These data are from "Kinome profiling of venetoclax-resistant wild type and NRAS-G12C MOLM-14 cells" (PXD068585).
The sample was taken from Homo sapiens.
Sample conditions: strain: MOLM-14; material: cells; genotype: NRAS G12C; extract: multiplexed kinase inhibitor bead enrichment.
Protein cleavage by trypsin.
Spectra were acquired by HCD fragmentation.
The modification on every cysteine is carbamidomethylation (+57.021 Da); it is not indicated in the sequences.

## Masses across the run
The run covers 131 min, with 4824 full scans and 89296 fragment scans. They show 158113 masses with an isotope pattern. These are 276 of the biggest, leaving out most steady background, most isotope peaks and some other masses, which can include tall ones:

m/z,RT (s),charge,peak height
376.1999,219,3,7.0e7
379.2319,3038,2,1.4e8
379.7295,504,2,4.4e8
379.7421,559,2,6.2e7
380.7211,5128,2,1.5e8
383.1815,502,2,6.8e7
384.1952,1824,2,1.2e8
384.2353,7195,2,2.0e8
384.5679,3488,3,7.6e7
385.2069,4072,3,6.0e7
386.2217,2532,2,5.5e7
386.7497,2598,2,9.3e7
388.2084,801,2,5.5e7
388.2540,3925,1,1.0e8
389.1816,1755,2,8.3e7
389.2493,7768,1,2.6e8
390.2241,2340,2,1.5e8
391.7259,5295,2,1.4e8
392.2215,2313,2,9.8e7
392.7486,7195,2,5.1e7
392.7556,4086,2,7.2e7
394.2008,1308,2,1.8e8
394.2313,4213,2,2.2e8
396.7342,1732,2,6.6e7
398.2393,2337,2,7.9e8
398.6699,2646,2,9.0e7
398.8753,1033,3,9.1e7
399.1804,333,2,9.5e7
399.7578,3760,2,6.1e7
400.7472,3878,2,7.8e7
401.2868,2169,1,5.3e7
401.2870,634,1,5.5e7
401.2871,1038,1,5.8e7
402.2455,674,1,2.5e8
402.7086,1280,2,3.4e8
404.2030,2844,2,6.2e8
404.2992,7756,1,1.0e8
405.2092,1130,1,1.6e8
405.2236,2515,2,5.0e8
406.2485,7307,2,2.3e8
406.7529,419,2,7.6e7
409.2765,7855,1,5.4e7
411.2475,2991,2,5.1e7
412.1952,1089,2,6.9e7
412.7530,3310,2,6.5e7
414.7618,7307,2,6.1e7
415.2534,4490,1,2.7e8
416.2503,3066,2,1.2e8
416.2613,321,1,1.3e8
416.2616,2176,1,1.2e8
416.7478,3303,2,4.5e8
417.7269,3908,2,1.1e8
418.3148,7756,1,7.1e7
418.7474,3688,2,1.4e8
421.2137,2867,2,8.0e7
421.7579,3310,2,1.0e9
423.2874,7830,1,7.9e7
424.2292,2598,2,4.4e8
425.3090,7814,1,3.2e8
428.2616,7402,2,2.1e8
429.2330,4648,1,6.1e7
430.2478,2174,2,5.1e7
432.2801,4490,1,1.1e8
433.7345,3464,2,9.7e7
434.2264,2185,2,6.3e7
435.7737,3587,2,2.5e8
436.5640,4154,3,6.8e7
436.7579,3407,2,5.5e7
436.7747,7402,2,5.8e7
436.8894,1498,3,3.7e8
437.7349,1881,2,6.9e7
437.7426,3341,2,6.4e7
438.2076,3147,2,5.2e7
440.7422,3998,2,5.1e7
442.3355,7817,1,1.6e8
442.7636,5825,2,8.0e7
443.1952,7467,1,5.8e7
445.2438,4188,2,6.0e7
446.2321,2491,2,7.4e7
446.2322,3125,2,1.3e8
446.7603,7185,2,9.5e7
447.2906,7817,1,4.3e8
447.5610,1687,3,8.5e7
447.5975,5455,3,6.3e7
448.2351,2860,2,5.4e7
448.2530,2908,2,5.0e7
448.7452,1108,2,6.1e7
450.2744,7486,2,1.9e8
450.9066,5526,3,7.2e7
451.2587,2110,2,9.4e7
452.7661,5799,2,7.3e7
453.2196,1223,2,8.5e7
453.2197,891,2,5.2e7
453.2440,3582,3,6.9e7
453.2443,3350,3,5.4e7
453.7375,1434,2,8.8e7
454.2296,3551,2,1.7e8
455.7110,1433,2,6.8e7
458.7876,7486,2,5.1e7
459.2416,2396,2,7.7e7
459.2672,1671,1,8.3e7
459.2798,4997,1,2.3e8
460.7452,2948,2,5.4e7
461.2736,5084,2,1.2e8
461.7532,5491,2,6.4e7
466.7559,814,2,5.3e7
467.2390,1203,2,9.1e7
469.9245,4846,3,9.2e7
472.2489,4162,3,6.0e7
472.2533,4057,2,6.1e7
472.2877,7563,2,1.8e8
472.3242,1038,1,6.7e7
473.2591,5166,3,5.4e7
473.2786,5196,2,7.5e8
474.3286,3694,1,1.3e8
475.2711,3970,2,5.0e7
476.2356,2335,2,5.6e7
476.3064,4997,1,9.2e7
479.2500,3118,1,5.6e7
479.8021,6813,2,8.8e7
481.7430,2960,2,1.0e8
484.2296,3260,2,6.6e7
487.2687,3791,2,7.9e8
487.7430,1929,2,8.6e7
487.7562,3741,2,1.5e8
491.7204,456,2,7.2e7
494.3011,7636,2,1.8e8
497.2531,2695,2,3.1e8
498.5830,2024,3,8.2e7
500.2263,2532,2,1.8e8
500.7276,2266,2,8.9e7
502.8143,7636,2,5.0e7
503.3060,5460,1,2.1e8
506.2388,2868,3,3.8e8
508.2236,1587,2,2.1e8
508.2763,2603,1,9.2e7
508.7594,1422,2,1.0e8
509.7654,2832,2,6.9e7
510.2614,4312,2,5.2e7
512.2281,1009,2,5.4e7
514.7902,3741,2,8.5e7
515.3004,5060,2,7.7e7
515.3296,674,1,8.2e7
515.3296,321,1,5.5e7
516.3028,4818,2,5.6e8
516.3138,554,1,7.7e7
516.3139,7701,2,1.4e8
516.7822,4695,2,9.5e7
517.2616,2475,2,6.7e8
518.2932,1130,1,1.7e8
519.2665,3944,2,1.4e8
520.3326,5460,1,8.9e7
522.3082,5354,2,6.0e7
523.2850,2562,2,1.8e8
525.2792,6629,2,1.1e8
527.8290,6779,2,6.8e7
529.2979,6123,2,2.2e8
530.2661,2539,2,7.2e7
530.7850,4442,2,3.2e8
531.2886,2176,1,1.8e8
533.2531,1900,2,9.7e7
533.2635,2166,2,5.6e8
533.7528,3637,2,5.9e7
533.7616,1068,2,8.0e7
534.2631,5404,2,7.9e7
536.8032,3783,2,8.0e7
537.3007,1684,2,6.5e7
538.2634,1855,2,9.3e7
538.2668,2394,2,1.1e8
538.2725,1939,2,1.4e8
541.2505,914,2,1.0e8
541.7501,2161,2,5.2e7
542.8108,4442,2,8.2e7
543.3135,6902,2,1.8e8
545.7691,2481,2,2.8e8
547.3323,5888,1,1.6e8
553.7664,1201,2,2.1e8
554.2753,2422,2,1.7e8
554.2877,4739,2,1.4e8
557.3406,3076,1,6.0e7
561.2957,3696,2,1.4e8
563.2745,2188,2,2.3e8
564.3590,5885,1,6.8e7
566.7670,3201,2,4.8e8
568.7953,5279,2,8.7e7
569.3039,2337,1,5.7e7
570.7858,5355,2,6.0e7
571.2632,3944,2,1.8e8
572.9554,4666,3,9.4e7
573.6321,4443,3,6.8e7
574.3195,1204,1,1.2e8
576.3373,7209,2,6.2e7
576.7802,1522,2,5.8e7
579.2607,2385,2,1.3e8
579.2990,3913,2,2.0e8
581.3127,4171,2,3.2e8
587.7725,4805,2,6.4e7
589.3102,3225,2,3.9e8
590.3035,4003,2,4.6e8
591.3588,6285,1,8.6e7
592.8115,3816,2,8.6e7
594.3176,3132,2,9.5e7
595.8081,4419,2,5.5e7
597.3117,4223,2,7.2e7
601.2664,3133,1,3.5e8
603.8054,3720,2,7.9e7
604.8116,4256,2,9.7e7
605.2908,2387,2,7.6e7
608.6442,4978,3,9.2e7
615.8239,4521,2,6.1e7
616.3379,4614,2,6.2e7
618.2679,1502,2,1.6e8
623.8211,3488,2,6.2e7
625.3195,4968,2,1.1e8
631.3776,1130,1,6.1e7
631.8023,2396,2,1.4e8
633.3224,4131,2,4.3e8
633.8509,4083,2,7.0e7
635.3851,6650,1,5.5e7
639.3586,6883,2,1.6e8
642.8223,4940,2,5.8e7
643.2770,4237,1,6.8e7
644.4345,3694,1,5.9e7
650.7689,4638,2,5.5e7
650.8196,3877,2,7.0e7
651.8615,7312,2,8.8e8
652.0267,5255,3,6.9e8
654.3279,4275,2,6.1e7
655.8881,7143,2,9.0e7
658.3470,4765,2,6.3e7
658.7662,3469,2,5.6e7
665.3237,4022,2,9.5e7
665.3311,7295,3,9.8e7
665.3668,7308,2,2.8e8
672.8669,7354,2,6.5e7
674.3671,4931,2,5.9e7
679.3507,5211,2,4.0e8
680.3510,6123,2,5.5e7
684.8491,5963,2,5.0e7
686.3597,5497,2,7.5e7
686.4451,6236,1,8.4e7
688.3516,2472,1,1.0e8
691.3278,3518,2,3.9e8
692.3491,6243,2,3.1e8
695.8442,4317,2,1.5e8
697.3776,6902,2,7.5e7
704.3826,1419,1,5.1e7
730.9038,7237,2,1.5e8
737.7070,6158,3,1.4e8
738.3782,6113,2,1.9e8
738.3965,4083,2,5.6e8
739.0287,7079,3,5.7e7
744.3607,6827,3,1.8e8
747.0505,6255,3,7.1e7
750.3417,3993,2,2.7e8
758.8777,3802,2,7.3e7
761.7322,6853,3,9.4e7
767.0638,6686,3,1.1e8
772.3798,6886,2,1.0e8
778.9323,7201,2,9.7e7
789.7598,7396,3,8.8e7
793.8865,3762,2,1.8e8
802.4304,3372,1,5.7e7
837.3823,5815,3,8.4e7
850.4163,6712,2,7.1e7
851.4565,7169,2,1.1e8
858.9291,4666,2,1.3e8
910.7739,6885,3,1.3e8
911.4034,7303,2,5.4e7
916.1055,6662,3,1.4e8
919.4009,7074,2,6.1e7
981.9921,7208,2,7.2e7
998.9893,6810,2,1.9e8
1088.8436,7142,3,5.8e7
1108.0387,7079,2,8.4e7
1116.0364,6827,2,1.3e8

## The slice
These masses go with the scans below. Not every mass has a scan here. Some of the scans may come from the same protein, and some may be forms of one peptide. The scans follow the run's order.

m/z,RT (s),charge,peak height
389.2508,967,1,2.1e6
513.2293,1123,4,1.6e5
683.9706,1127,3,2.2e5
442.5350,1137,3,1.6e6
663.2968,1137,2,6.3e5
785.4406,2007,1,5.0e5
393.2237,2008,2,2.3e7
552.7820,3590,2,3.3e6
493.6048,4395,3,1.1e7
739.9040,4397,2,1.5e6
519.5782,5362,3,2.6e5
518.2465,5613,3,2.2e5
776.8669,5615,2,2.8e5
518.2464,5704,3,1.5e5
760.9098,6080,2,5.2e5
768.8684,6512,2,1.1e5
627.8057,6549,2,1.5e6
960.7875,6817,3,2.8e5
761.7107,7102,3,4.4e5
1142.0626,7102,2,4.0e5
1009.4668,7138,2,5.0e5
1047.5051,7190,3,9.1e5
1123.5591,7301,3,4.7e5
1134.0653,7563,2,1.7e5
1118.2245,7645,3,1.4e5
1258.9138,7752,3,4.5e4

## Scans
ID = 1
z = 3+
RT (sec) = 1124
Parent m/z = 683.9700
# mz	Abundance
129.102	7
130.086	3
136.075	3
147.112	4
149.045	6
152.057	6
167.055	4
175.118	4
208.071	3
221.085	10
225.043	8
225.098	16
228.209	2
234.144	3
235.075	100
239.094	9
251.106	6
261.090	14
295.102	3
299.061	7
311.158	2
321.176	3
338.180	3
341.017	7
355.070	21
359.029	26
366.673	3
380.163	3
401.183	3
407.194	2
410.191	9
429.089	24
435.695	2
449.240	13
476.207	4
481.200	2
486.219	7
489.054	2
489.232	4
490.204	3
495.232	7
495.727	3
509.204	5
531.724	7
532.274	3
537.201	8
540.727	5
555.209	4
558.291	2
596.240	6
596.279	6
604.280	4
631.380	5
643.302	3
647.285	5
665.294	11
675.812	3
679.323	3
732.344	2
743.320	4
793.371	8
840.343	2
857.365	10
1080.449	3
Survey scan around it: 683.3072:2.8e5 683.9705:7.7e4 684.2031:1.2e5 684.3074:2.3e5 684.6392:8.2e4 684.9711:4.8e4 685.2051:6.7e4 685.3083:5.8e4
Fragment assignments: y1-H2O (129.10), y1-NH3 (130.09), y1 (147.11), b2 (225.10), y2 (234.14), y3 (321.18), b3 (338.18), b6^2+ (366.67), b7-H2O^2+ (401.18), b7^2+ (410.19), b8-H2O^2+ (481.20), b8^2+ (490.20), b9-H2O^2+ (531.72), b9^2+ (540.73), y6 (596.28), b5 (604.28), y7-CH4SO (679.32), b6 (732.34), y7 (743.32), y8-CH4SO (793.37), y8-NH3 (840.34), y8 (857.37), b9 (1080.45)
Possible peptides:
1. SHLEHQSCTINM(ox)TSSSSK (confident, 99%)
Source protein: Interleukin-1 receptor-associated kinase 3 (IRAK3, Q9Y616)

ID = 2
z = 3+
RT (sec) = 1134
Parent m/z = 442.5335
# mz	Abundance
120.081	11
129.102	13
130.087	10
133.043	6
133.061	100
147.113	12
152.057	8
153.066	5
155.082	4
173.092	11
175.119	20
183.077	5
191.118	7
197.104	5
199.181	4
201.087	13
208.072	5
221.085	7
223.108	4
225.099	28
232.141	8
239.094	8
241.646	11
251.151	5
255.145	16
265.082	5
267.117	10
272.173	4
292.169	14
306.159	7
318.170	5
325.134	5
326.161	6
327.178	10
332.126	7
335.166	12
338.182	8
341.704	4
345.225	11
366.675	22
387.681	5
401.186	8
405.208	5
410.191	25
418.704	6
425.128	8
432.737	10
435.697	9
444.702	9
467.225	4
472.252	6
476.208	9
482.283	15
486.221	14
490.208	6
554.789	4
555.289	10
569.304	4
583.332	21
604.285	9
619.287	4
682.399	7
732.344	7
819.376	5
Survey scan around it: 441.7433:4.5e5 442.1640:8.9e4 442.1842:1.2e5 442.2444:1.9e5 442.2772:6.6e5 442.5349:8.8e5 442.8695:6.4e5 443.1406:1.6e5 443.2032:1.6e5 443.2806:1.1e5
Against scan 1, the neutral mass is about 724.31 Da lighter. Shared peaks include scan 1's b2, b3, b5, b6, b6^2+, b7^2+ and b8^2+.
Fragment assignments: immonium C(cam) (133.04), y1 (133.06), a2 (197.10), b2 (225.10), b3 (338.18), b6^2+ (366.68), b7-H2O^2+ (401.19), b7^2+ (410.19), b4 (467.23), b8^2+ (490.21), b5 (604.29), b6 (732.34), b7 (819.38)
Possible peptides:
1. SHLEHQSCTIN (confident, 99%)
Source protein: Interleukin-1 receptor-associated kinase 3 (IRAK3, Q9Y616)

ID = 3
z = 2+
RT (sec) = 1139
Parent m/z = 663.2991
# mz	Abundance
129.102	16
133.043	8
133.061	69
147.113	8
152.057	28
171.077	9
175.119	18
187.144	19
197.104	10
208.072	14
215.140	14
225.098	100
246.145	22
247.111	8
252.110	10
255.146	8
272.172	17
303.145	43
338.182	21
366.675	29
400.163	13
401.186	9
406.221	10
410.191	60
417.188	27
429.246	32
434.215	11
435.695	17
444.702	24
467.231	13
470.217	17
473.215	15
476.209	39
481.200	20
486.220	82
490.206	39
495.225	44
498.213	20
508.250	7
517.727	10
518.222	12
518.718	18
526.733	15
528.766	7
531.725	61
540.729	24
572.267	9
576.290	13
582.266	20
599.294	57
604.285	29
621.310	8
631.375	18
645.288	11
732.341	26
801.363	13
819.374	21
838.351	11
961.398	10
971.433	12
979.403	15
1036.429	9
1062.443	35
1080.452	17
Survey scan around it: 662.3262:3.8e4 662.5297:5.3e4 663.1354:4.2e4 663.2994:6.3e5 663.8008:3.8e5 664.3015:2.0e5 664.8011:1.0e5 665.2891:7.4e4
The same neutral mass as scan 2, at another charge and at about the same time. Recurring here: that scan's b3, b5, b6, b6^2+, b7, b7^2+, b8^2+ and y1.
Fragment assignments: immonium C(cam) (133.04), y1 (133.06), internal-TI-CO (187.14), a2 (197.10), internal-TI (215.14), b2 (225.10), y2 (246.15), b3 (338.18), b6^2+ (366.68), b7-H2O^2+ (401.19), b7^2+ (410.19), b8-H2O^2+ (481.20), b8^2+ (490.21), internal-LEHQ (508.25), b9-H2O^2+ (531.73), b9^2+ (540.73), a5 (576.29), b5 (604.29), b6 (732.34), b7-H2O (801.36), b7 (819.37), b8-H2O (961.40), b8 (979.40), b9-H2O (1062.44), b9 (1080.45)
Possible peptides:
1. SHLEHQSCTIN (confident, 99%)
Source protein: Interleukin-1 receptor-associated kinase 3 (IRAK3, Q9Y616)

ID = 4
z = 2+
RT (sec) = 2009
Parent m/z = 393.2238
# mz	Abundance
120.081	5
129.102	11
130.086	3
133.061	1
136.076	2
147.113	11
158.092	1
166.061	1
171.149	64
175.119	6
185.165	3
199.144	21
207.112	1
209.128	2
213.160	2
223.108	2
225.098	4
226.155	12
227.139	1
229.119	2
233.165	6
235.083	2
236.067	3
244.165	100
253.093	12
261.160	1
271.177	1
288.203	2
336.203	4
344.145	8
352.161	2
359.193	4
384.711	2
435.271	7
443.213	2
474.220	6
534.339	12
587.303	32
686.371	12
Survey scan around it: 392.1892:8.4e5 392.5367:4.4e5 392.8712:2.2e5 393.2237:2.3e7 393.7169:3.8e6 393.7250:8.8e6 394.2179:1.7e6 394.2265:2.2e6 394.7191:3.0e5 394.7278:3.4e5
Fragment assignments: y1-H2O (129.10), y1-NH3 (130.09), y1 (147.11), a2 (171.15), internal-VL-CO (185.17), b2 (199.14), internal-VL (213.16), y2-H2O (226.16), y2-NH3 (227.14), internal-LD (229.12), y2 (244.17), internal-LDD (344.15), y3 (359.19), prec-NH3^2+ (384.71), internal-VLDD (443.21), y4 (474.22), y5 (587.30), y6 (686.37)
Possible peptides:
1. VVLDDPK (confident, 99%)
Source protein: Interleukin-1 receptor-associated kinase 3 (IRAK3, Q9Y616)

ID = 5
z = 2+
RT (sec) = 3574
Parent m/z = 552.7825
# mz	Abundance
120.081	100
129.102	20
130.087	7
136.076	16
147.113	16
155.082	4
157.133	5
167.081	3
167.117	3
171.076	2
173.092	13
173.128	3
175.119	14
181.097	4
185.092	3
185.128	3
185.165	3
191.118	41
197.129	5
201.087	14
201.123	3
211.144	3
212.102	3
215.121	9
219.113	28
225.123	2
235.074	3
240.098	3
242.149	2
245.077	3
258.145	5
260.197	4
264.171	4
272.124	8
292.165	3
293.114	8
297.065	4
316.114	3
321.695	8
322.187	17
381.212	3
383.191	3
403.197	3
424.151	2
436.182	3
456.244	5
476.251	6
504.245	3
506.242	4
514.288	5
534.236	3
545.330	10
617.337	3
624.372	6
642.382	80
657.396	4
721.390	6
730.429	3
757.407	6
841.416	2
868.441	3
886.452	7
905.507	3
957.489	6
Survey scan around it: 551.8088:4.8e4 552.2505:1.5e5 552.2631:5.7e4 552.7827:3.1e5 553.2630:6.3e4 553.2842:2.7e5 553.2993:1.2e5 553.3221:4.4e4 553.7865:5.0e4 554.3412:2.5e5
Fragment assignments: immonium F (120.08), y1-H2O (129.10), y1-NH3 (130.09), y1 (147.11), internal-AE-CO (173.09), internal-SL-CO (173.13), a2 (191.12), internal-AE (201.09), internal-SL (201.12), b2 (219.11), internal-ED (245.08), y2 (260.20), internal-AED (316.11), y6^2+ (321.70), internal-PPTS (383.19), y5 (545.33), y6-H2O (624.37), y6 (642.38), y7 (757.41), y8-H2O (868.44), y8 (886.45), y9 (957.49)
Possible peptides:
1. FAEDPPTSLK (confident, 99%)
Source protein: Interleukin-1 receptor-associated kinase 3 (IRAK3, Q9Y616)

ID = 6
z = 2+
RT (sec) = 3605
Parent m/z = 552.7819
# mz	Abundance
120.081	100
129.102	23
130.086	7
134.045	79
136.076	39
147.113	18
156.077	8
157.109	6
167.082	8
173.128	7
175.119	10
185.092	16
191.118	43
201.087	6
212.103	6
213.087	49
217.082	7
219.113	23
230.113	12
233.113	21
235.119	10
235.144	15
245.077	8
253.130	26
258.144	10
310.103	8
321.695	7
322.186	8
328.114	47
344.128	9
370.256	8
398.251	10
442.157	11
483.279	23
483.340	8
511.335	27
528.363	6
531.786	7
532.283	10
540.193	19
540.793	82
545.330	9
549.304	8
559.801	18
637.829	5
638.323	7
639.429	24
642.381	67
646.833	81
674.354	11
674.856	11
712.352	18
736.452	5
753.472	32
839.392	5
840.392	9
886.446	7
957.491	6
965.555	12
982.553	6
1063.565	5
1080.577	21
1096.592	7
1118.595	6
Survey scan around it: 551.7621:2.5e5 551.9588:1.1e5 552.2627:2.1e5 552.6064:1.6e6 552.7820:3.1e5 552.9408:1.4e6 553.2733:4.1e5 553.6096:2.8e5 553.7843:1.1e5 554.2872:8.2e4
The same precursor as scan 5. The peaks in common include scan 5's b2, y1, y5, y6, y6^2+, y8 and y9.
Fragment assignments: immonium F (120.08), y1-H2O (129.10), y1-NH3 (130.09), y1 (147.11), a2 (191.12), b2 (219.11), y6^2+ (321.70), y5 (545.33), y6 (642.38), y8 (886.45), y9 (957.49)
Possible peptides:
1. FAEDPPTSLK (likely, 80%)
Source protein: Interleukin-1 receptor-associated kinase 3 (IRAK3, Q9Y616), if the peptide is right

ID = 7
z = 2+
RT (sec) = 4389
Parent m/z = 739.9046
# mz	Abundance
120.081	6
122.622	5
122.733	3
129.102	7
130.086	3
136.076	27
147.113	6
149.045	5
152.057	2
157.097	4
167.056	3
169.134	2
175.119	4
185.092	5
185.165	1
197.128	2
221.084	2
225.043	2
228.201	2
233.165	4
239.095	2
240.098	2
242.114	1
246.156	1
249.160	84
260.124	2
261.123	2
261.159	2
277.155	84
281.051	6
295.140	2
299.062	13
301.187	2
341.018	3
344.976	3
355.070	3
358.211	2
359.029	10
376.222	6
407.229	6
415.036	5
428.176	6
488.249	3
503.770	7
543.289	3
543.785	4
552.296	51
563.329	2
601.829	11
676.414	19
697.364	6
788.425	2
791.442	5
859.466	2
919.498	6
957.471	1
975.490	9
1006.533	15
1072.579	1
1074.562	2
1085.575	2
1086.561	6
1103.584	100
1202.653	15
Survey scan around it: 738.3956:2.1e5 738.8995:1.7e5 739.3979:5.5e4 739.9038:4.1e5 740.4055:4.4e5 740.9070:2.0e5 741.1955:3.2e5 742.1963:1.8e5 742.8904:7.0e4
Fragment assignments: y1-H2O (129.10), y1-NH3 (130.09), immonium Y (136.08), y1 (147.11), internal-PS-CO (157.10), internal-VP-CO (169.13), internal-PS (185.09), internal-VP (197.13), a2 (249.16), internal-PY (261.12), b2 (277.16), b3-H2O (358.21), b3 (376.22), y3 (407.23), internal-PSQD (428.18), y8^2+ (503.77), y9-H2O^2+ (543.29), y9-NH3^2+ (543.79), y9^2+ (552.30), y4 (563.33), y10^2+ (601.83), y5 (676.41), internal-PSQDLR (697.36), y6 (791.44), y7 (919.50), y8 (1006.53), b9 (1072.58), y9-H2O (1085.58), y9-NH3 (1086.56), y9 (1103.58), y10 (1202.65)
Possible peptides:
1. YIVPSQDLRPYK (confident, 99%)
Source protein: Interleukin-1 receptor-associated kinase 3 (IRAK3, Q9Y616)

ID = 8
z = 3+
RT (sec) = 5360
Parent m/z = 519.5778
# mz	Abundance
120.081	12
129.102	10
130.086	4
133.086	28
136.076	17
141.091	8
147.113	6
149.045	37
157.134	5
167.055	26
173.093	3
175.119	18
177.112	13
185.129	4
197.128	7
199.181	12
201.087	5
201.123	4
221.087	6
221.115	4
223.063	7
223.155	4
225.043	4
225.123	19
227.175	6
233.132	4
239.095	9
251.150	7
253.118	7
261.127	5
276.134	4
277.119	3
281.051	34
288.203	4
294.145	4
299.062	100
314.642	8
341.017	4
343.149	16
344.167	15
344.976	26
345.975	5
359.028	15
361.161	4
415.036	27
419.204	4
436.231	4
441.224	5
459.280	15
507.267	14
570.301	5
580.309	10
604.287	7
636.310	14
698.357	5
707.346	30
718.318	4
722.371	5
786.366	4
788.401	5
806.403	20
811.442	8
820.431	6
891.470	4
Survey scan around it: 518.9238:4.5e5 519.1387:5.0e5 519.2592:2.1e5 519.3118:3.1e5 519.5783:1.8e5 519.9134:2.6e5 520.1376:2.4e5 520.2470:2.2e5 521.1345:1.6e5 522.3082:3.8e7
Fragment assignments: immonium Y (136.08), y1 (175.12), b3^2+ (221.12), a2 (223.16), b2 (251.15), y2 (288.20), b3 (441.22), y4 (580.31), b4 (604.29), y6 (806.40)
Possible peptides:
1. HLW(kyn)YM(ox)PEEYIR (possible, 40%)
Source protein: Interleukin-1 receptor-associated kinase 3 (IRAK3, Q9Y616), if the peptide is right

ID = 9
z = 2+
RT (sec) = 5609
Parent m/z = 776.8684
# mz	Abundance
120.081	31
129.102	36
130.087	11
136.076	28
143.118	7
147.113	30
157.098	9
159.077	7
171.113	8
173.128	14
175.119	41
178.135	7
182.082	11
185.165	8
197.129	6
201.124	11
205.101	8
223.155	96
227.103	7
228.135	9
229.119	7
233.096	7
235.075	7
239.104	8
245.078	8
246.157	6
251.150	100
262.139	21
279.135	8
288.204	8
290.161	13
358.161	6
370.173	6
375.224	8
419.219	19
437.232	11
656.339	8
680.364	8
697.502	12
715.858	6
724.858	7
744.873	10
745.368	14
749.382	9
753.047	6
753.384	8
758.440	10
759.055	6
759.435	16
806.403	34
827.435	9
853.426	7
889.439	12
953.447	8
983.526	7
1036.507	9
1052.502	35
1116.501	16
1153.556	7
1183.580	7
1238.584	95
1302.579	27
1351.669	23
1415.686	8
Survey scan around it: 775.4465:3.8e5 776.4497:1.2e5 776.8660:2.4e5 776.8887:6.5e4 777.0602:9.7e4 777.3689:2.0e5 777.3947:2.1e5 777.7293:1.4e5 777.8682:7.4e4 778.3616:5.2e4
Fragment assignments: immonium Y (136.08), y1 (175.12), a2 (223.16), b2 (251.15), y2 (288.20), b3-H2O (419.22), b3 (437.23), y6 (806.40), y7-CH4SO (889.44), y7 (953.45), y8-CH4SO (1052.50), y8 (1116.50), y9-CH4SO (1238.58), y9 (1302.58), y10-CH4SO (1351.67)
Possible peptides:
1. HLWYM(ox)PEEYIR (confident, 99%)
Source protein: Interleukin-1 receptor-associated kinase 3 (IRAK3, Q9Y616)

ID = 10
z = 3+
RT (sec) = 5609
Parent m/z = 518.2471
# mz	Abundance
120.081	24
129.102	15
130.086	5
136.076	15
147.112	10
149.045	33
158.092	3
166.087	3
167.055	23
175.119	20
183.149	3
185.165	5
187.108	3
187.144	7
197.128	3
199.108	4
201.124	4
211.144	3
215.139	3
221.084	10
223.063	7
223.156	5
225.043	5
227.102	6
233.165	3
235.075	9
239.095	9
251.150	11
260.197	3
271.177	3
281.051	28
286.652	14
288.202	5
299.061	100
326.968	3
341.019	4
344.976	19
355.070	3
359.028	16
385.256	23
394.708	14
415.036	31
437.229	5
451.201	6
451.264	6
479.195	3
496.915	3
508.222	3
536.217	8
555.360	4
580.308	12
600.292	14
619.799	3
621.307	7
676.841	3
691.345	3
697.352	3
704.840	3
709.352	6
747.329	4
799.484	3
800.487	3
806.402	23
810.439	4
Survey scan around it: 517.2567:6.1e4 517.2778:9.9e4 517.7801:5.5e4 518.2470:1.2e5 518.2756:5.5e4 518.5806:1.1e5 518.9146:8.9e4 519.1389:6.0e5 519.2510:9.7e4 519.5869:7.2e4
Same neutral mass as scan 9, at another charge and at about the same time. Recurring here: scan 9's b2, b3, y1, y2 and y6.
Fragment assignments: immonium Y (136.08), y1-NH3 (158.09), y1 (175.12), a2 (223.16), b2 (251.15), y2-NH3 (271.18), y2 (288.20), b3 (437.23), y3 (451.26), prec-CH4SO^3+ (496.92), y4 (580.31), b4 (600.29), y5-H2O (691.35), y5 (709.35), b5 (747.33), y6 (806.40)
Possible peptides:
1. HLWYM(ox)PEEYIR (confident, 99%)
Source protein: Interleukin-1 receptor-associated kinase 3 (IRAK3, Q9Y616)

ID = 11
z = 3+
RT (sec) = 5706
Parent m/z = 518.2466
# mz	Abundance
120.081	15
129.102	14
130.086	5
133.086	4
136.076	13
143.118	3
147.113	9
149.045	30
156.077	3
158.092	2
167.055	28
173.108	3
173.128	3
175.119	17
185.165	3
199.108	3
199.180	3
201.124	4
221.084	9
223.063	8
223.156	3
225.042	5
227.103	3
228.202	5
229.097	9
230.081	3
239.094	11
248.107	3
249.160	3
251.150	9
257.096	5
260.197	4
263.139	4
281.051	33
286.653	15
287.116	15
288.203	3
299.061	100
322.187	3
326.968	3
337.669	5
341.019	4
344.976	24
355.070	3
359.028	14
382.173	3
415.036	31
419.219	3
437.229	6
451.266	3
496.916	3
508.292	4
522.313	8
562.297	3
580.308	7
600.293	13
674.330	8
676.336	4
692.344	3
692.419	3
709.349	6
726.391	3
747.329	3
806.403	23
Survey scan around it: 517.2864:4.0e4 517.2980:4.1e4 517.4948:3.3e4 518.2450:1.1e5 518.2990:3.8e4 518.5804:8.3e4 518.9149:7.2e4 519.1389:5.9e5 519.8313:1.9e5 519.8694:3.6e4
The same precursor as scan 10, but 2 min later. Shared peaks include that scan's b4, b5, y1, y2, y3, y4, y5 and y6.
Fragment assignments: immonium Y (136.08), y1-NH3 (158.09), y1 (175.12), a2 (223.16), b2 (251.15), y2 (288.20), b3-H2O (419.22), b3 (437.23), y3 (451.27), prec-CH4SO^3+ (496.92), y4-H2O (562.30), y4 (580.31), b4 (600.29), y5 (709.35), b5 (747.33), y6 (806.40)
Possible peptides:
1. HLWYM(ox)PEEYIR (confident, 99%)
Source protein: Interleukin-1 receptor-associated kinase 3 (IRAK3, Q9Y616)

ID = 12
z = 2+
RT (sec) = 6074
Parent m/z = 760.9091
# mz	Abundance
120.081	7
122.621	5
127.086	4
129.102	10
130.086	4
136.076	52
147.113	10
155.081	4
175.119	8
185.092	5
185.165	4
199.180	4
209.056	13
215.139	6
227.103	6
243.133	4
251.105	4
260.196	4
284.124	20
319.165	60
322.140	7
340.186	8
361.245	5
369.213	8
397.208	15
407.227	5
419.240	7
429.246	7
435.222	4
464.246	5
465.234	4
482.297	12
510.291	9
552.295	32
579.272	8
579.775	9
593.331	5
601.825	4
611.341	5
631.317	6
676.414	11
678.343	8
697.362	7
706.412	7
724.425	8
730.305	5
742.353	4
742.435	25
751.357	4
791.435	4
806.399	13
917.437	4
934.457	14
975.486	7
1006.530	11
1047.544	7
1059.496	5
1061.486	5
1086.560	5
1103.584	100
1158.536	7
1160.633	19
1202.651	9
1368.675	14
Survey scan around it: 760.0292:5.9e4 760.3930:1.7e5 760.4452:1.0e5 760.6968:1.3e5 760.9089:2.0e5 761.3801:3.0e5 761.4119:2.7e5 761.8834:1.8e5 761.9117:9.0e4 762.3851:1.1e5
Compared with scan 7, the neutral mass is about 42.01 Da heavier. The peaks in common include that scan's y3, y5, y6, y8, y9, y9^2+, y10 and y10^2+. Moved by the same mass: scan 7's b2 to 319.17.
Fragment assignments: y1-H2O (129.10), y1-NH3 (130.09), immonium Y (136.08), y1 (147.11), internal-PS (185.09), b2 (319.17), y3 (407.23), y9^2+ (552.30), y10^2+ (601.83), y5 (676.41), internal-PSQDLR (697.36), y6 (791.44), y8 (1006.53), y9-NH3 (1086.56), y9 (1103.58), y10 (1202.65)
Possible peptides:
1. (ac)-YIVPSQDLRPYK (likely, 80%)
Source protein: Interleukin-1 receptor-associated kinase 3 (IRAK3, Q9Y616), if the peptide is right

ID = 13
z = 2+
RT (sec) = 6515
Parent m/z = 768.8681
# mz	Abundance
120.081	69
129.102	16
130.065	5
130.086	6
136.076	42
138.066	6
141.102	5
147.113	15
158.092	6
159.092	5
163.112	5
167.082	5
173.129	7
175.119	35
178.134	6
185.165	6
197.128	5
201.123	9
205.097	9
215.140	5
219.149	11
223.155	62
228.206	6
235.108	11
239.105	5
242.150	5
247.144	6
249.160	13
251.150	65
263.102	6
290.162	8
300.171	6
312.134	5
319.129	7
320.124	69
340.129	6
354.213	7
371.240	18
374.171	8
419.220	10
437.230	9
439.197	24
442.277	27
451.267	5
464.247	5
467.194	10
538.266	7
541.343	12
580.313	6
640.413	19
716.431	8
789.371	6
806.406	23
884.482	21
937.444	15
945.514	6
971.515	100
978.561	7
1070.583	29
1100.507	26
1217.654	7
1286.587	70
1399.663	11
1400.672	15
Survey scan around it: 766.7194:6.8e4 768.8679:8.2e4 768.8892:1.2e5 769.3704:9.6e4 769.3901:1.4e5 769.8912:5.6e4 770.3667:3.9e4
Compared with scan 11, this peptide measures about 16.00 Da lighter. The peaks in common include that scan's b2, b3, y1, y3, y4 and y6.
Fragment assignments: immonium Y (136.08), y1-NH3 (158.09), immonium W (159.09), y1 (175.12), a2 (223.16), b2 (251.15), b3-H2O (419.22), b3 (437.23), y3 (451.27), y4 (580.31), y6-NH3 (789.37), y6 (806.41), y7 (937.44), y8 (1100.51), y9 (1286.59), y10 (1399.66), y10 isotope (1400.67)
Possible peptides:
1. HLWYMPEEYIR (confident, 99%)
Source protein: Interleukin-1 receptor-associated kinase 3 (IRAK3, Q9Y616)
Probably co-isolated: FGDFVSDEVVAPVR (2+, m/z 768.89): b2 (205.10), b3 (320.12), y3 (371.24), y4 (442.28), b4 (467.19), y5 (541.34), y6 (640.41), y8 (884.48), y9 (971.52), y10 (1070.58), y11 (1217.65)

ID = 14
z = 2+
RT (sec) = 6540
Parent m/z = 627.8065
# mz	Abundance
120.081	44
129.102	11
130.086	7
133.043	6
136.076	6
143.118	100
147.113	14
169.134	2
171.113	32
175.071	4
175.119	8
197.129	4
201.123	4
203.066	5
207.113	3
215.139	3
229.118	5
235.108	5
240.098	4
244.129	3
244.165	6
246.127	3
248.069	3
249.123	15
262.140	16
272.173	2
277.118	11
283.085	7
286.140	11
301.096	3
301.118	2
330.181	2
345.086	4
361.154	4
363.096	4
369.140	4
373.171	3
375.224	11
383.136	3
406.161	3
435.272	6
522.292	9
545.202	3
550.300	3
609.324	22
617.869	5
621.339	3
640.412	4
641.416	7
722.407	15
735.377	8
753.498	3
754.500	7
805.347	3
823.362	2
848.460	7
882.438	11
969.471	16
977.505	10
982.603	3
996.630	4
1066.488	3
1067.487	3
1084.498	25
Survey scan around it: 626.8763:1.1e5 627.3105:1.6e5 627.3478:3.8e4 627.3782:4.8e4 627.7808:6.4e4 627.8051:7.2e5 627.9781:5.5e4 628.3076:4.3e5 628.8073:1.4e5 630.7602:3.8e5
Fragment assignments: immonium F (120.08), y1-H2O (129.10), y1-NH3 (130.09), immonium C(cam) (133.04), a2 (143.12), y1 (147.11), b2 (171.11), internal-DS-CO (175.07), internal-LS (201.12), internal-DS (203.07), internal-SF-CO (207.11), internal-LD (229.12), internal-SF (235.11), y2-H2O (244.13), internal-SC (248.07), y2 (262.14), b3 (286.14), internal-DSC-H2O (345.09), internal-SCL (361.15), internal-DSC (363.10), b4 (373.17), y3 (375.22), y4 (522.29), y5 (609.32), y6 (722.41), y7 (882.44), y8 (969.47), y9-H2O (1066.49), y9-H2O isotope (1067.49), y9 (1084.50)
Possible peptides:
1. GLDSCLSFLDK (confident, 99%)
Source protein: Interleukin-1 receptor-associated kinase 3 (IRAK3, Q9Y616)
Probably co-isolated: FEELNADLFR (2+, m/z 627.31): y1 (175.12), b2 (277.12), b3 (406.16), y3 (435.27), y4 (550.30), y5 (621.34), y6 (735.38), y7 (848.46), y8 (977.51)

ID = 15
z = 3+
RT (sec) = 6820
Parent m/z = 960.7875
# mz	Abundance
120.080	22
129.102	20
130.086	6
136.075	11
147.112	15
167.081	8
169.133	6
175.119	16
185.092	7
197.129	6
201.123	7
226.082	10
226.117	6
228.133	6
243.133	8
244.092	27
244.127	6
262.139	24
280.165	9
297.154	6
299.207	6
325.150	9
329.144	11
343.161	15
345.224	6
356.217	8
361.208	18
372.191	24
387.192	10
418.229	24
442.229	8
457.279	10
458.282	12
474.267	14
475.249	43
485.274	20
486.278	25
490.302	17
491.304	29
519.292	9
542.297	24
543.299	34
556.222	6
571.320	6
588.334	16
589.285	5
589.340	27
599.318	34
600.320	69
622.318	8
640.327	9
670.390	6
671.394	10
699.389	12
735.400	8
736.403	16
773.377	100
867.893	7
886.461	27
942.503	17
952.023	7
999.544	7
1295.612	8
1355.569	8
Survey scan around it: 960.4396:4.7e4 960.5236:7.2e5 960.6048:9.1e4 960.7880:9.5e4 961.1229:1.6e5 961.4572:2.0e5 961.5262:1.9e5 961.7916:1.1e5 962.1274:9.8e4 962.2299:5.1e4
Fragment assignments: y1 (175.12), b2-H2O (226.08), b2 (244.09), b3-H2O (325.15), b3 (343.16), y3 (345.22), y7^2+ (387.19), y4 (474.27), internal-PVEDD (556.22), b6-H2O (622.32), b6 (640.33), y7 (773.38), y8 (886.46), y9 (999.54)
Possible peptides:
1. ENVPSIPVEDDESQNNNLLPSDEGLR (probable, 90%)
Source protein: Interleukin-1 receptor-associated kinase 3 (IRAK3, Q9Y616)

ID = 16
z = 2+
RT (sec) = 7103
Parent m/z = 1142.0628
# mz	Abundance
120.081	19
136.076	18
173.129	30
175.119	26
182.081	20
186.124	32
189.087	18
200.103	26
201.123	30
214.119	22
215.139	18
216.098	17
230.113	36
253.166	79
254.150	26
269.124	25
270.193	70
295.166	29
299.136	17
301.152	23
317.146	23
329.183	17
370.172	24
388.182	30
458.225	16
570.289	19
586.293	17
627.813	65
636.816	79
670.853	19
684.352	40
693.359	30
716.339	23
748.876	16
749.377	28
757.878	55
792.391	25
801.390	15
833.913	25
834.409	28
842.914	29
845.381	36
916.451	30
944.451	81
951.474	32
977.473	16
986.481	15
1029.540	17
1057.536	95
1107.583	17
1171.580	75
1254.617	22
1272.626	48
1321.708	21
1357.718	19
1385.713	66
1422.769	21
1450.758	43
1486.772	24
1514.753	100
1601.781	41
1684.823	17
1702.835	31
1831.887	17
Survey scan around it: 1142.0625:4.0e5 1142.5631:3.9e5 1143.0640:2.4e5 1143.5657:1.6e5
Fragment assignments: immonium Y (136.08), internal-SL-CO (173.13), y1 (182.08), internal-ST (189.09), internal-QA (200.10), internal-SL (201.12), internal-TL (215.14), internal-NT (216.10), internal-TQ (230.11), b2-NH3 (253.17), b2 (270.19), y2 (295.17), internal-STQ-H2O (299.14), internal-TQA (301.15), internal-STQ (317.15), internal-LNT (329.18), internal-STQA (388.18), internal-NTLE (458.23), b10^2+ (586.29), b11-H2O^2+ (627.81), b11^2+ (636.82), b12-H2O^2+ (684.35), b12^2+ (693.36), b6 (716.34), b13-H2O^2+ (748.88), b13-H2O^2+ isotope (749.38), b13^2+ (757.88), b14-H2O^2+ (792.39), b14^2+ (801.39), b15-H2O^2+ (842.91), b7 (845.38), a8 (916.45), b8 (944.45), b17^2+ (951.47), a9 (1029.54), b9 (1057.54), b10-CH4SO (1107.58), b10 (1171.58), b11-H2O (1254.62), b11 (1272.63), b12-CH4SO (1321.71), a12 (1357.72), b12 (1385.71), b13-CH4SO (1450.76), b13 (1514.75), b14 (1601.78), b15-H2O (1684.82), b15 (1702.84)
Possible peptides:
1. LRPSM(ox)DEVLNTLESTQASLY (confident, 98%)
Source protein: Interleukin-1 receptor-associated kinase 3 (IRAK3, Q9Y616)

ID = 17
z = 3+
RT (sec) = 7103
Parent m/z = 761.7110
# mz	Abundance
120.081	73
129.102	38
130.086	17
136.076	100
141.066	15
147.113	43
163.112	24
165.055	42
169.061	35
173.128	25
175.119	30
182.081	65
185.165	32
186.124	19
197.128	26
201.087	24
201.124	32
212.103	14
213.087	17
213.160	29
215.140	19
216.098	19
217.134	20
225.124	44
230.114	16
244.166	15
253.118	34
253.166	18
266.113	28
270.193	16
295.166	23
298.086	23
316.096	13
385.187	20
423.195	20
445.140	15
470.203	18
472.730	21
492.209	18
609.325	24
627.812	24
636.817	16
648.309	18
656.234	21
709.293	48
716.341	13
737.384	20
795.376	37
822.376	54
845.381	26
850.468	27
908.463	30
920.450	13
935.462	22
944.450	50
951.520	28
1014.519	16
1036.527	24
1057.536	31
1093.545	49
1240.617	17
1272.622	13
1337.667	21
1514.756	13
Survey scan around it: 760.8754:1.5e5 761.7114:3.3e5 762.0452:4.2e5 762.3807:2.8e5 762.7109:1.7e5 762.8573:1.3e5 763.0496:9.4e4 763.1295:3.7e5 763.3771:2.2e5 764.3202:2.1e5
The same neutral mass as scan 16, at another charge and at about the same time. The peaks in common include that scan's b7, b8, b9, b11, b11^2+, b13, y1 and y2.
Fragment assignments: immonium Y (136.08), b3-H2O^2+ (175.12), y1 (182.08), b2-NH3 (253.17), b2 (270.19), y2 (295.17), b7^2+ (423.20), b8^2+ (472.73), b11-H2O^2+ (627.81), b11^2+ (636.82), b6 (716.34), b7 (845.38), b8 (944.45), b9 (1057.54), b11 (1272.62), b13 (1514.76)
Possible peptides:
1. LRPSM(ox)DEVLNTLESTQASLY (probable, 90%)
Source protein: Interleukin-1 receptor-associated kinase 3 (IRAK3, Q9Y616)

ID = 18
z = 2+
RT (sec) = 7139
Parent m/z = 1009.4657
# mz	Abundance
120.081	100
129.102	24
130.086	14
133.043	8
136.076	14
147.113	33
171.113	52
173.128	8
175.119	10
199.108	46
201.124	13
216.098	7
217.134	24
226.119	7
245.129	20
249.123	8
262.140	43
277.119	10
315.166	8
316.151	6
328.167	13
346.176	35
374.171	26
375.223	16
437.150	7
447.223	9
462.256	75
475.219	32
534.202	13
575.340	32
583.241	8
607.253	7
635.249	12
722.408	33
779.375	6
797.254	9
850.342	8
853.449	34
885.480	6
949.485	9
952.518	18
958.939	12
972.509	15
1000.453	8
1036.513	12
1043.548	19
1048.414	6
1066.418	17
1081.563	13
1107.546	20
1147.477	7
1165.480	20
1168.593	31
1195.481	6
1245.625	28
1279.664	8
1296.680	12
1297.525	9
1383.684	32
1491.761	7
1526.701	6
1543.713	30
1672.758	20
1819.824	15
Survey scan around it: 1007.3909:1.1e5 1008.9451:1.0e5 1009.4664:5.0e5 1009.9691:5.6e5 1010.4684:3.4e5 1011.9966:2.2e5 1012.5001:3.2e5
Fragment assignments: immonium F (120.08), y1-H2O (129.10), y1-NH3 (130.09), immonium C(cam) (133.04), y1 (147.11), a2 (171.11), internal-LS-CO (173.13), b2 (199.11), internal-LS (201.12), internal-SQ (216.10), internal-PF-CO (217.13), internal-PF (245.13), internal-FE-CO (249.12), y2 (262.14), internal-FE (277.12), internal-SEV (316.15), b3-H2O (328.17), b3 (346.18), internal-PFE (374.17), y3 (375.22), internal-FEC (437.15), a4 (447.22), y4 (462.26), b4 (475.22), internal-PFEC (534.20), y5 (575.34), a5 (607.25), b5 (635.25), y6 (722.41), b7 (850.34), y7 (853.45), y8 (952.52), y16^2+ (958.94), prec-H2O^2+ (1000.45), b9-H2O (1048.41), b9 (1066.42), y9 (1081.56), b10-H2O (1147.48), b10 (1165.48), y10 (1168.59), y12 (1383.68), y13 (1543.71), y14 (1672.76), y15 (1819.82)
Possible peptides:
1. TPFECSQSEVMFLSLDK (confident, 99%)
Source protein: Interleukin-1 receptor-associated kinase 3 (IRAK3, Q9Y616)

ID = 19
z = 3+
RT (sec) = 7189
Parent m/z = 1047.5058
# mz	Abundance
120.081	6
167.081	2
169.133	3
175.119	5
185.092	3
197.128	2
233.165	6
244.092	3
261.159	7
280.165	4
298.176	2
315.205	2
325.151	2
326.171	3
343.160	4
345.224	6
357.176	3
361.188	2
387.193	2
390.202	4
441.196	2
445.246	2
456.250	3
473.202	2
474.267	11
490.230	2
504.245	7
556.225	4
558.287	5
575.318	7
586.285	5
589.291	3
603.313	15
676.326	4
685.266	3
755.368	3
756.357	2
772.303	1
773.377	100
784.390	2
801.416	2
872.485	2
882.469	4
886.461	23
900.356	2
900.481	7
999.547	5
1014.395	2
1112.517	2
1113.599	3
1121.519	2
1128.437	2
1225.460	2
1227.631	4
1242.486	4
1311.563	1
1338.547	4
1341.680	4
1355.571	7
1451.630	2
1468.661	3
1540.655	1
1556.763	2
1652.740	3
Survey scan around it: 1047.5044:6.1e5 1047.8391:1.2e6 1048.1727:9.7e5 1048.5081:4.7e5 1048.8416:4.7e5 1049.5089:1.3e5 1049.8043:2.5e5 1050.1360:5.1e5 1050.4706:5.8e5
Against scan 15, the neutral mass is about 260.15 Da heavier. Shared peaks include that scan's y1, y3, y4, y7, y7^2+, y8 and y9. Shifted by that mass: that scan's b2 to 504.25 (b4 here), b3 to 603.31 (b5 here), b6 to 900.48 (b8 here).
Fragment assignments: immonium F (120.08), internal-PS-H2O (167.08), internal-VP-CO (169.13), y1 (175.12), internal-PS (185.09), internal-VP (197.13), a2 (233.17), internal-EN (244.09), b2 (261.16), internal-PSI-H2O (280.17), internal-PSI (298.18), internal-ENV-H2O (325.15), internal-PVE (326.17), internal-ENV (343.16), y3 (345.22), internal-LEN (357.18), y7^2+ (387.19), b3 (390.20), internal-PVED (441.20), y4 (474.27), b4 (504.25), internal-PVEDD (556.23), a5 (575.32), b5-NH3 (586.29), y5 (589.29), b5 (603.31), y6 (676.33), internal-PVEDDE (685.27), y7-H2O (755.37), y7-NH3 (756.36), y7 (773.38), a8 (872.49), b8-H2O (882.47), y8 (886.46), b8 (900.48), y9 (999.55), y11 (1227.63), y12 (1341.68), y14 (1556.76)
Possible peptides:
1. FLENVPSIPVEDDESQNNNLLPSDEGLR (confident, 99%)
Source protein: Interleukin-1 receptor-associated kinase 3 (IRAK3, Q9Y616)

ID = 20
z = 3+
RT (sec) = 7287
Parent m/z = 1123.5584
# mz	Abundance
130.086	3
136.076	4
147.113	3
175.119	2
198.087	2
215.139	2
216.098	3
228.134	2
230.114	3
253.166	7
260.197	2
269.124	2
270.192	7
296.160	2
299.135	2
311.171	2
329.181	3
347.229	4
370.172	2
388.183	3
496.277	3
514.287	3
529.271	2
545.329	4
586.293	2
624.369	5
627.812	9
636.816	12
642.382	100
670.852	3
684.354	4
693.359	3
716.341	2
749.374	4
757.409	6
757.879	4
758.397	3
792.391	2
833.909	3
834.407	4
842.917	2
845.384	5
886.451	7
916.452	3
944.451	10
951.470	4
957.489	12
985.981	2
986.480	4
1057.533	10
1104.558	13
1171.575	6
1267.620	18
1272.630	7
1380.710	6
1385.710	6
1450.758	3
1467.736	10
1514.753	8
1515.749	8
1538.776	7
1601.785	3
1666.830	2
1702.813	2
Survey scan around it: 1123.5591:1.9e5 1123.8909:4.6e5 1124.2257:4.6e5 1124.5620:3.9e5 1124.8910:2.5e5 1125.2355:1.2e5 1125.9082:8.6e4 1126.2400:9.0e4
Relative to scan 17, the neutral mass is about 1085.54 Da heavier. The peaks in common include scan 17's b2, b6, b7, b8, b9, b11, b11^2+ and b13. Moved by the same mass: scan 17's y1 to 1267.62 (y11 here), y2 to 1380.71 (y12 here).
Fragment assignments: y1-NH3 (130.09), immonium Y (136.08), y1 (147.11), b3-H2O^2+ (175.12), internal-NT-H2O (198.09), internal-TL (215.14), internal-NT (216.10), internal-LN (228.13), internal-TQ (230.11), b2-NH3 (253.17), y2 (260.20), b2 (270.19), internal-PPT (296.16), internal-LNT-H2O (311.17), internal-LNT (329.18), y3 (347.23), internal-STQA (388.18), internal-PPTSL (496.28), b9^2+ (529.27), y5 (545.33), b10^2+ (586.29), y6-H2O (624.37), b11-H2O^2+ (627.81), b11^2+ (636.82), y6 (642.38), b12-H2O^2+ (684.35), b12^2+ (693.36), b6 (716.34), y7 (757.41), b13^2+ (757.88), b14-H2O^2+ (792.39), b15-H2O^2+ (842.92), b7 (845.38), y8 (886.45), a8 (916.45), b8 (944.45), b17^2+ (951.47), y9 (957.49), b18-H2O^2+ (985.98), b18-H2O^2+ isotope (986.48), b9 (1057.53), y10 (1104.56), b10 (1171.58), y11 (1267.62), b11 (1272.63), y12 (1380.71), b12 (1385.71), b13-CH4SO (1450.76), y13 (1467.74), b13 (1514.75), b13 isotope (1515.75), y14 (1538.78), b14 (1601.79), y15 (1666.83)
Possible peptides:
1. LRPSM(ox)DEVLNTLESTQASLYFAEDPPTSLK (confident, 99%)
Source protein: Interleukin-1 receptor-associated kinase 3 (IRAK3, Q9Y616)

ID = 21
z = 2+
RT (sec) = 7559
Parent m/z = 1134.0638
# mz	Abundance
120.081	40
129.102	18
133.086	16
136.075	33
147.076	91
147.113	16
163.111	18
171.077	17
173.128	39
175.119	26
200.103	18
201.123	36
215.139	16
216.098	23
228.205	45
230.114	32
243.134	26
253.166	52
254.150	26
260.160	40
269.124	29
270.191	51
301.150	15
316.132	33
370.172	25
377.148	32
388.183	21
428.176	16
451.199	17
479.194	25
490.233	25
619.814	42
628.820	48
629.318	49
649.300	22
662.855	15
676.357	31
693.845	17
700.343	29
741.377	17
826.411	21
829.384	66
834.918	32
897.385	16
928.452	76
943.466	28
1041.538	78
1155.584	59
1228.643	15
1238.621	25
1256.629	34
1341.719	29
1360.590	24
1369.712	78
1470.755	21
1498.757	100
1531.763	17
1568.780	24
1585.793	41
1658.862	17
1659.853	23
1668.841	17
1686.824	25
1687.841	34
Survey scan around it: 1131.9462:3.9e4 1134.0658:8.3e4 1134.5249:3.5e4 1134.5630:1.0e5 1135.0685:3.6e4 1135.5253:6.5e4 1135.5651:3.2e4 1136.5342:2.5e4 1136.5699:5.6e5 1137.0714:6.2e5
Against scan 16, this peptide measures about 16.00 Da lighter. Recurring here: that scan's b2. Moved by the same mass: that scan's b6 to 700.34, b7 to 829.38, b8 to 928.45, b9 to 1041.54, b10 to 1155.58.
Fragment assignments: immonium Y (136.08), internal-SL-CO (173.13), internal-QA (200.10), internal-SL (201.12), internal-TL (215.14), internal-NT (216.10), internal-TQ (230.11), internal-LE (243.13), b2-NH3 (253.17), b2 (270.19), internal-TQA (301.15), internal-PSM (316.13), internal-STQA (388.18), b11-H2O^2+ (619.81), b11^2+ (628.82), b11^2+ isotope (629.32), b12-H2O^2+ (676.36), b6 (700.34), b13-NH3^2+ (741.38), b7 (829.38), b15-H2O^2+ (834.92), b8 (928.45), b17^2+ (943.47), b9 (1041.54), b10 (1155.58), b11-H2O (1238.62), b11 (1256.63), a12 (1341.72), b12 (1369.71), a13 (1470.76), b13 (1498.76), b14 (1585.79), b15-H2O (1668.84), b15 (1686.82), b15 isotope (1687.84)
Possible peptides:
1. LRPSMDEVLNTLESTQASLY (confident, 99%)
Source protein: Interleukin-1 receptor-associated kinase 3 (IRAK3, Q9Y616)

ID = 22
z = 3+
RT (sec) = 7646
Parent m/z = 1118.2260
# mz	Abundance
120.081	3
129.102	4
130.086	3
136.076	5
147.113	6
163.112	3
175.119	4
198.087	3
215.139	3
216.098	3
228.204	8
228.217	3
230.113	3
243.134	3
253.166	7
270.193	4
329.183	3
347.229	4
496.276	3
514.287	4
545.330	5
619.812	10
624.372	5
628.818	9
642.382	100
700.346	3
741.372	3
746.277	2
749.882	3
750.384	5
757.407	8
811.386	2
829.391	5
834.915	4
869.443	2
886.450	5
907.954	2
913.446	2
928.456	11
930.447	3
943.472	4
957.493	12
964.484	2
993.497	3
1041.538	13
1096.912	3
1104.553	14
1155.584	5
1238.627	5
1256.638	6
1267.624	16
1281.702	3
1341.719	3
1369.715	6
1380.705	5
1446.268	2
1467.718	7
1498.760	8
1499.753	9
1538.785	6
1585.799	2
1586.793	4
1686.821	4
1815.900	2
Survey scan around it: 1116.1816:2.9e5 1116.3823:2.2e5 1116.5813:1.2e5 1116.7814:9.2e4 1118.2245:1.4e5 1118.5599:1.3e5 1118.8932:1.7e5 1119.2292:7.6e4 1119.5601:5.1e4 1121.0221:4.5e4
Against scan 20, this peptide measures about 16.00 Da lighter. Recurring here: that scan's y6, y7, y8, y9, y10, y11, y12 and y14. Moved by the same mass: that scan's b6 to 700.35, b7 to 829.39, b8 to 928.46, b9 to 1041.54, b10 to 1155.58.
Fragment assignments: immonium F (120.08), y1-H2O (129.10), y1-NH3 (130.09), immonium Y (136.08), y1 (147.11), b3-H2O^2+ (175.12), internal-NT-H2O (198.09), internal-TL (215.14), internal-NT (216.10), internal-TQ (230.11), internal-LE (243.13), b2-NH3 (253.17), b2 (270.19), internal-LNT (329.18), y3 (347.23), internal-PPTSL (496.28), y5 (545.33), b11-H2O^2+ (619.81), y6-H2O (624.37), b11^2+ (628.82), y6 (642.38), b6 (700.35), b13-NH3^2+ (741.37), b13^2+ (749.88), b13^2+ isotope (750.38), y7 (757.41), b7-H2O (811.39), b7 (829.39), b15-H2O^2+ (834.92), y8 (886.45), b16^2+ (907.95), b8 (928.46), b17^2+ (943.47), y9 (957.49), b9 (1041.54), y10 (1104.55), b10 (1155.58), b11-H2O (1238.63), b11 (1256.64), y11 (1267.62), a12 (1341.72), b12 (1369.72), y12 (1380.71), b13 (1498.76), b13 isotope (1499.75), y14 (1538.79), b14 (1585.80), b14 isotope (1586.79), b15 (1686.82)
Possible peptides:
1. LRPSMDEVLNTLESTQASLYFAEDPPTSLK (confident, 99%)
Source protein: Interleukin-1 receptor-associated kinase 3 (IRAK3, Q9Y616)

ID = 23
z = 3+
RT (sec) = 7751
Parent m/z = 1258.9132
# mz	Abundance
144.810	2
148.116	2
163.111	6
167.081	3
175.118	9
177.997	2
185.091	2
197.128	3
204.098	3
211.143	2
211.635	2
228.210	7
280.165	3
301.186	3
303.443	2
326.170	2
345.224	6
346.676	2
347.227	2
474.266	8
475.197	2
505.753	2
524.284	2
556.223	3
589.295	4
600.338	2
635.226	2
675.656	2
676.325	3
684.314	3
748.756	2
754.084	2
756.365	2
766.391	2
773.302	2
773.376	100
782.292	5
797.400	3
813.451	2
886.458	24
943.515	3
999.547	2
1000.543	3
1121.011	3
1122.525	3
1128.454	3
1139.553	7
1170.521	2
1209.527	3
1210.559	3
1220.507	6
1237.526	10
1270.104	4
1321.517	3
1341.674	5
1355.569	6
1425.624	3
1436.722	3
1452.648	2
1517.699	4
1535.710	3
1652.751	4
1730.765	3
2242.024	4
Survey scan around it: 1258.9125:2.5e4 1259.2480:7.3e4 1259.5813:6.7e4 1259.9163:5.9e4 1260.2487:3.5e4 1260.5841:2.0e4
Relative to scan 19, the neutral mass is about 634.22 Da heavier. Recurring here: that scan's y3, y4, y5, y6, y7, y8, y9 and y12. Moved by the same mass: that scan's b5 to 1237.53 (b10 here).
Fragment assignments: internal-PS-H2O (167.08), y1 (175.12), internal-PS (185.09), internal-VP (197.13), internal-PL (211.14), internal-PVE (326.17), y3 (345.22), y4 (474.27), internal-PS(ph)PL (475.20), internal-PVEDD (556.22), y5 (589.30), internal-PLFLE (600.34), b5 (635.23), y6 (676.33), b6-H3PO4 (684.31), y7 (773.38), b6 (782.29), b7-H3PO4 (797.40), y8 (886.46), y9 (999.55), y20^2+ (1121.01), b10-H3PO4 (1139.55), a10 (1209.53), b10-NH3 (1220.51), b10 (1237.53), y12 (1341.67), b13-H3PO4 (1436.72)
Possible peptides:
1. CPS(ph)PLFLENVPSIPVEDDESQNNNLLPSDEGLR (probable, 85%)
Source protein: Interleukin-1 receptor-associated kinase 3 (IRAK3, Q9Y616)

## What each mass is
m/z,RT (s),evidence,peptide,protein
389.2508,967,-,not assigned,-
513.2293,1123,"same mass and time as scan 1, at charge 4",SHLEHQSCTINM(ox)TSSSSK,IRAK3
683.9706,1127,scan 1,SHLEHQSCTINM(ox)TSSSSK,IRAK3
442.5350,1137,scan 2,SHLEHQSCTIN,IRAK3
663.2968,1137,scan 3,SHLEHQSCTIN,IRAK3
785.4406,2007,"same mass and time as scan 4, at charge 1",VVLDDPK,IRAK3
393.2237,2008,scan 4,VVLDDPK,IRAK3
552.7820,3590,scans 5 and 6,FAEDPPTSLK,IRAK3
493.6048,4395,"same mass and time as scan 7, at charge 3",YIVPSQDLRPYK,IRAK3
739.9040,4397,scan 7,YIVPSQDLRPYK,IRAK3
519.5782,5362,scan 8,HLW(kyn)YM(ox)PEEYIR (only a guess),"IRAK3, if the peptide is right"
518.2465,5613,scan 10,HLWYM(ox)PEEYIR,IRAK3
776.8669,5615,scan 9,HLWYM(ox)PEEYIR,IRAK3
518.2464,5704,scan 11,HLWYM(ox)PEEYIR,IRAK3
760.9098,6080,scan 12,(ac)-YIVPSQDLRPYK (uncertain),"IRAK3, if the peptide is right"
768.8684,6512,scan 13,HLWYMPEEYIR,IRAK3
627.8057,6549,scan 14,GLDSCLSFLDK,IRAK3
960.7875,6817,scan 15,ENVPSIPVEDDESQNNNLLPSDEGLR,IRAK3
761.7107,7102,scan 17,LRPSM(ox)DEVLNTLESTQASLY,IRAK3
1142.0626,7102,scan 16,LRPSM(ox)DEVLNTLESTQASLY,IRAK3
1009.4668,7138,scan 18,TPFECSQSEVMFLSLDK,IRAK3
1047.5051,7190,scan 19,FLENVPSIPVEDDESQNNNLLPSDEGLR,IRAK3
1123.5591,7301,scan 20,LRPSM(ox)DEVLNTLESTQASLYFAEDPPTSLK,IRAK3
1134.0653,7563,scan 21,LRPSMDEVLNTLESTQASLY,IRAK3
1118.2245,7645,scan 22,LRPSMDEVLNTLESTQASLYFAEDPPTSLK,IRAK3
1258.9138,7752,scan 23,CPS(ph)PLFLENVPSIPVEDDESQNNNLLPSDEGLR,IRAK3

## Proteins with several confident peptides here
- Scans 1, 2, 3, 4, 5, 7, 9, 10, 11, 13, 14, 15, 16, 17, 18, 19, 20, 21, 22 and 23: 13 peptides of Interleukin-1 receptor-associated kinase 3 (IRAK3, Q9Y616). These scans cover residues 319-347, 373-379, 395-405, 432-461, 465-497, 505-521 and 547-558 of its 596 residues. Scans 6, 8 and 12 may belong here too.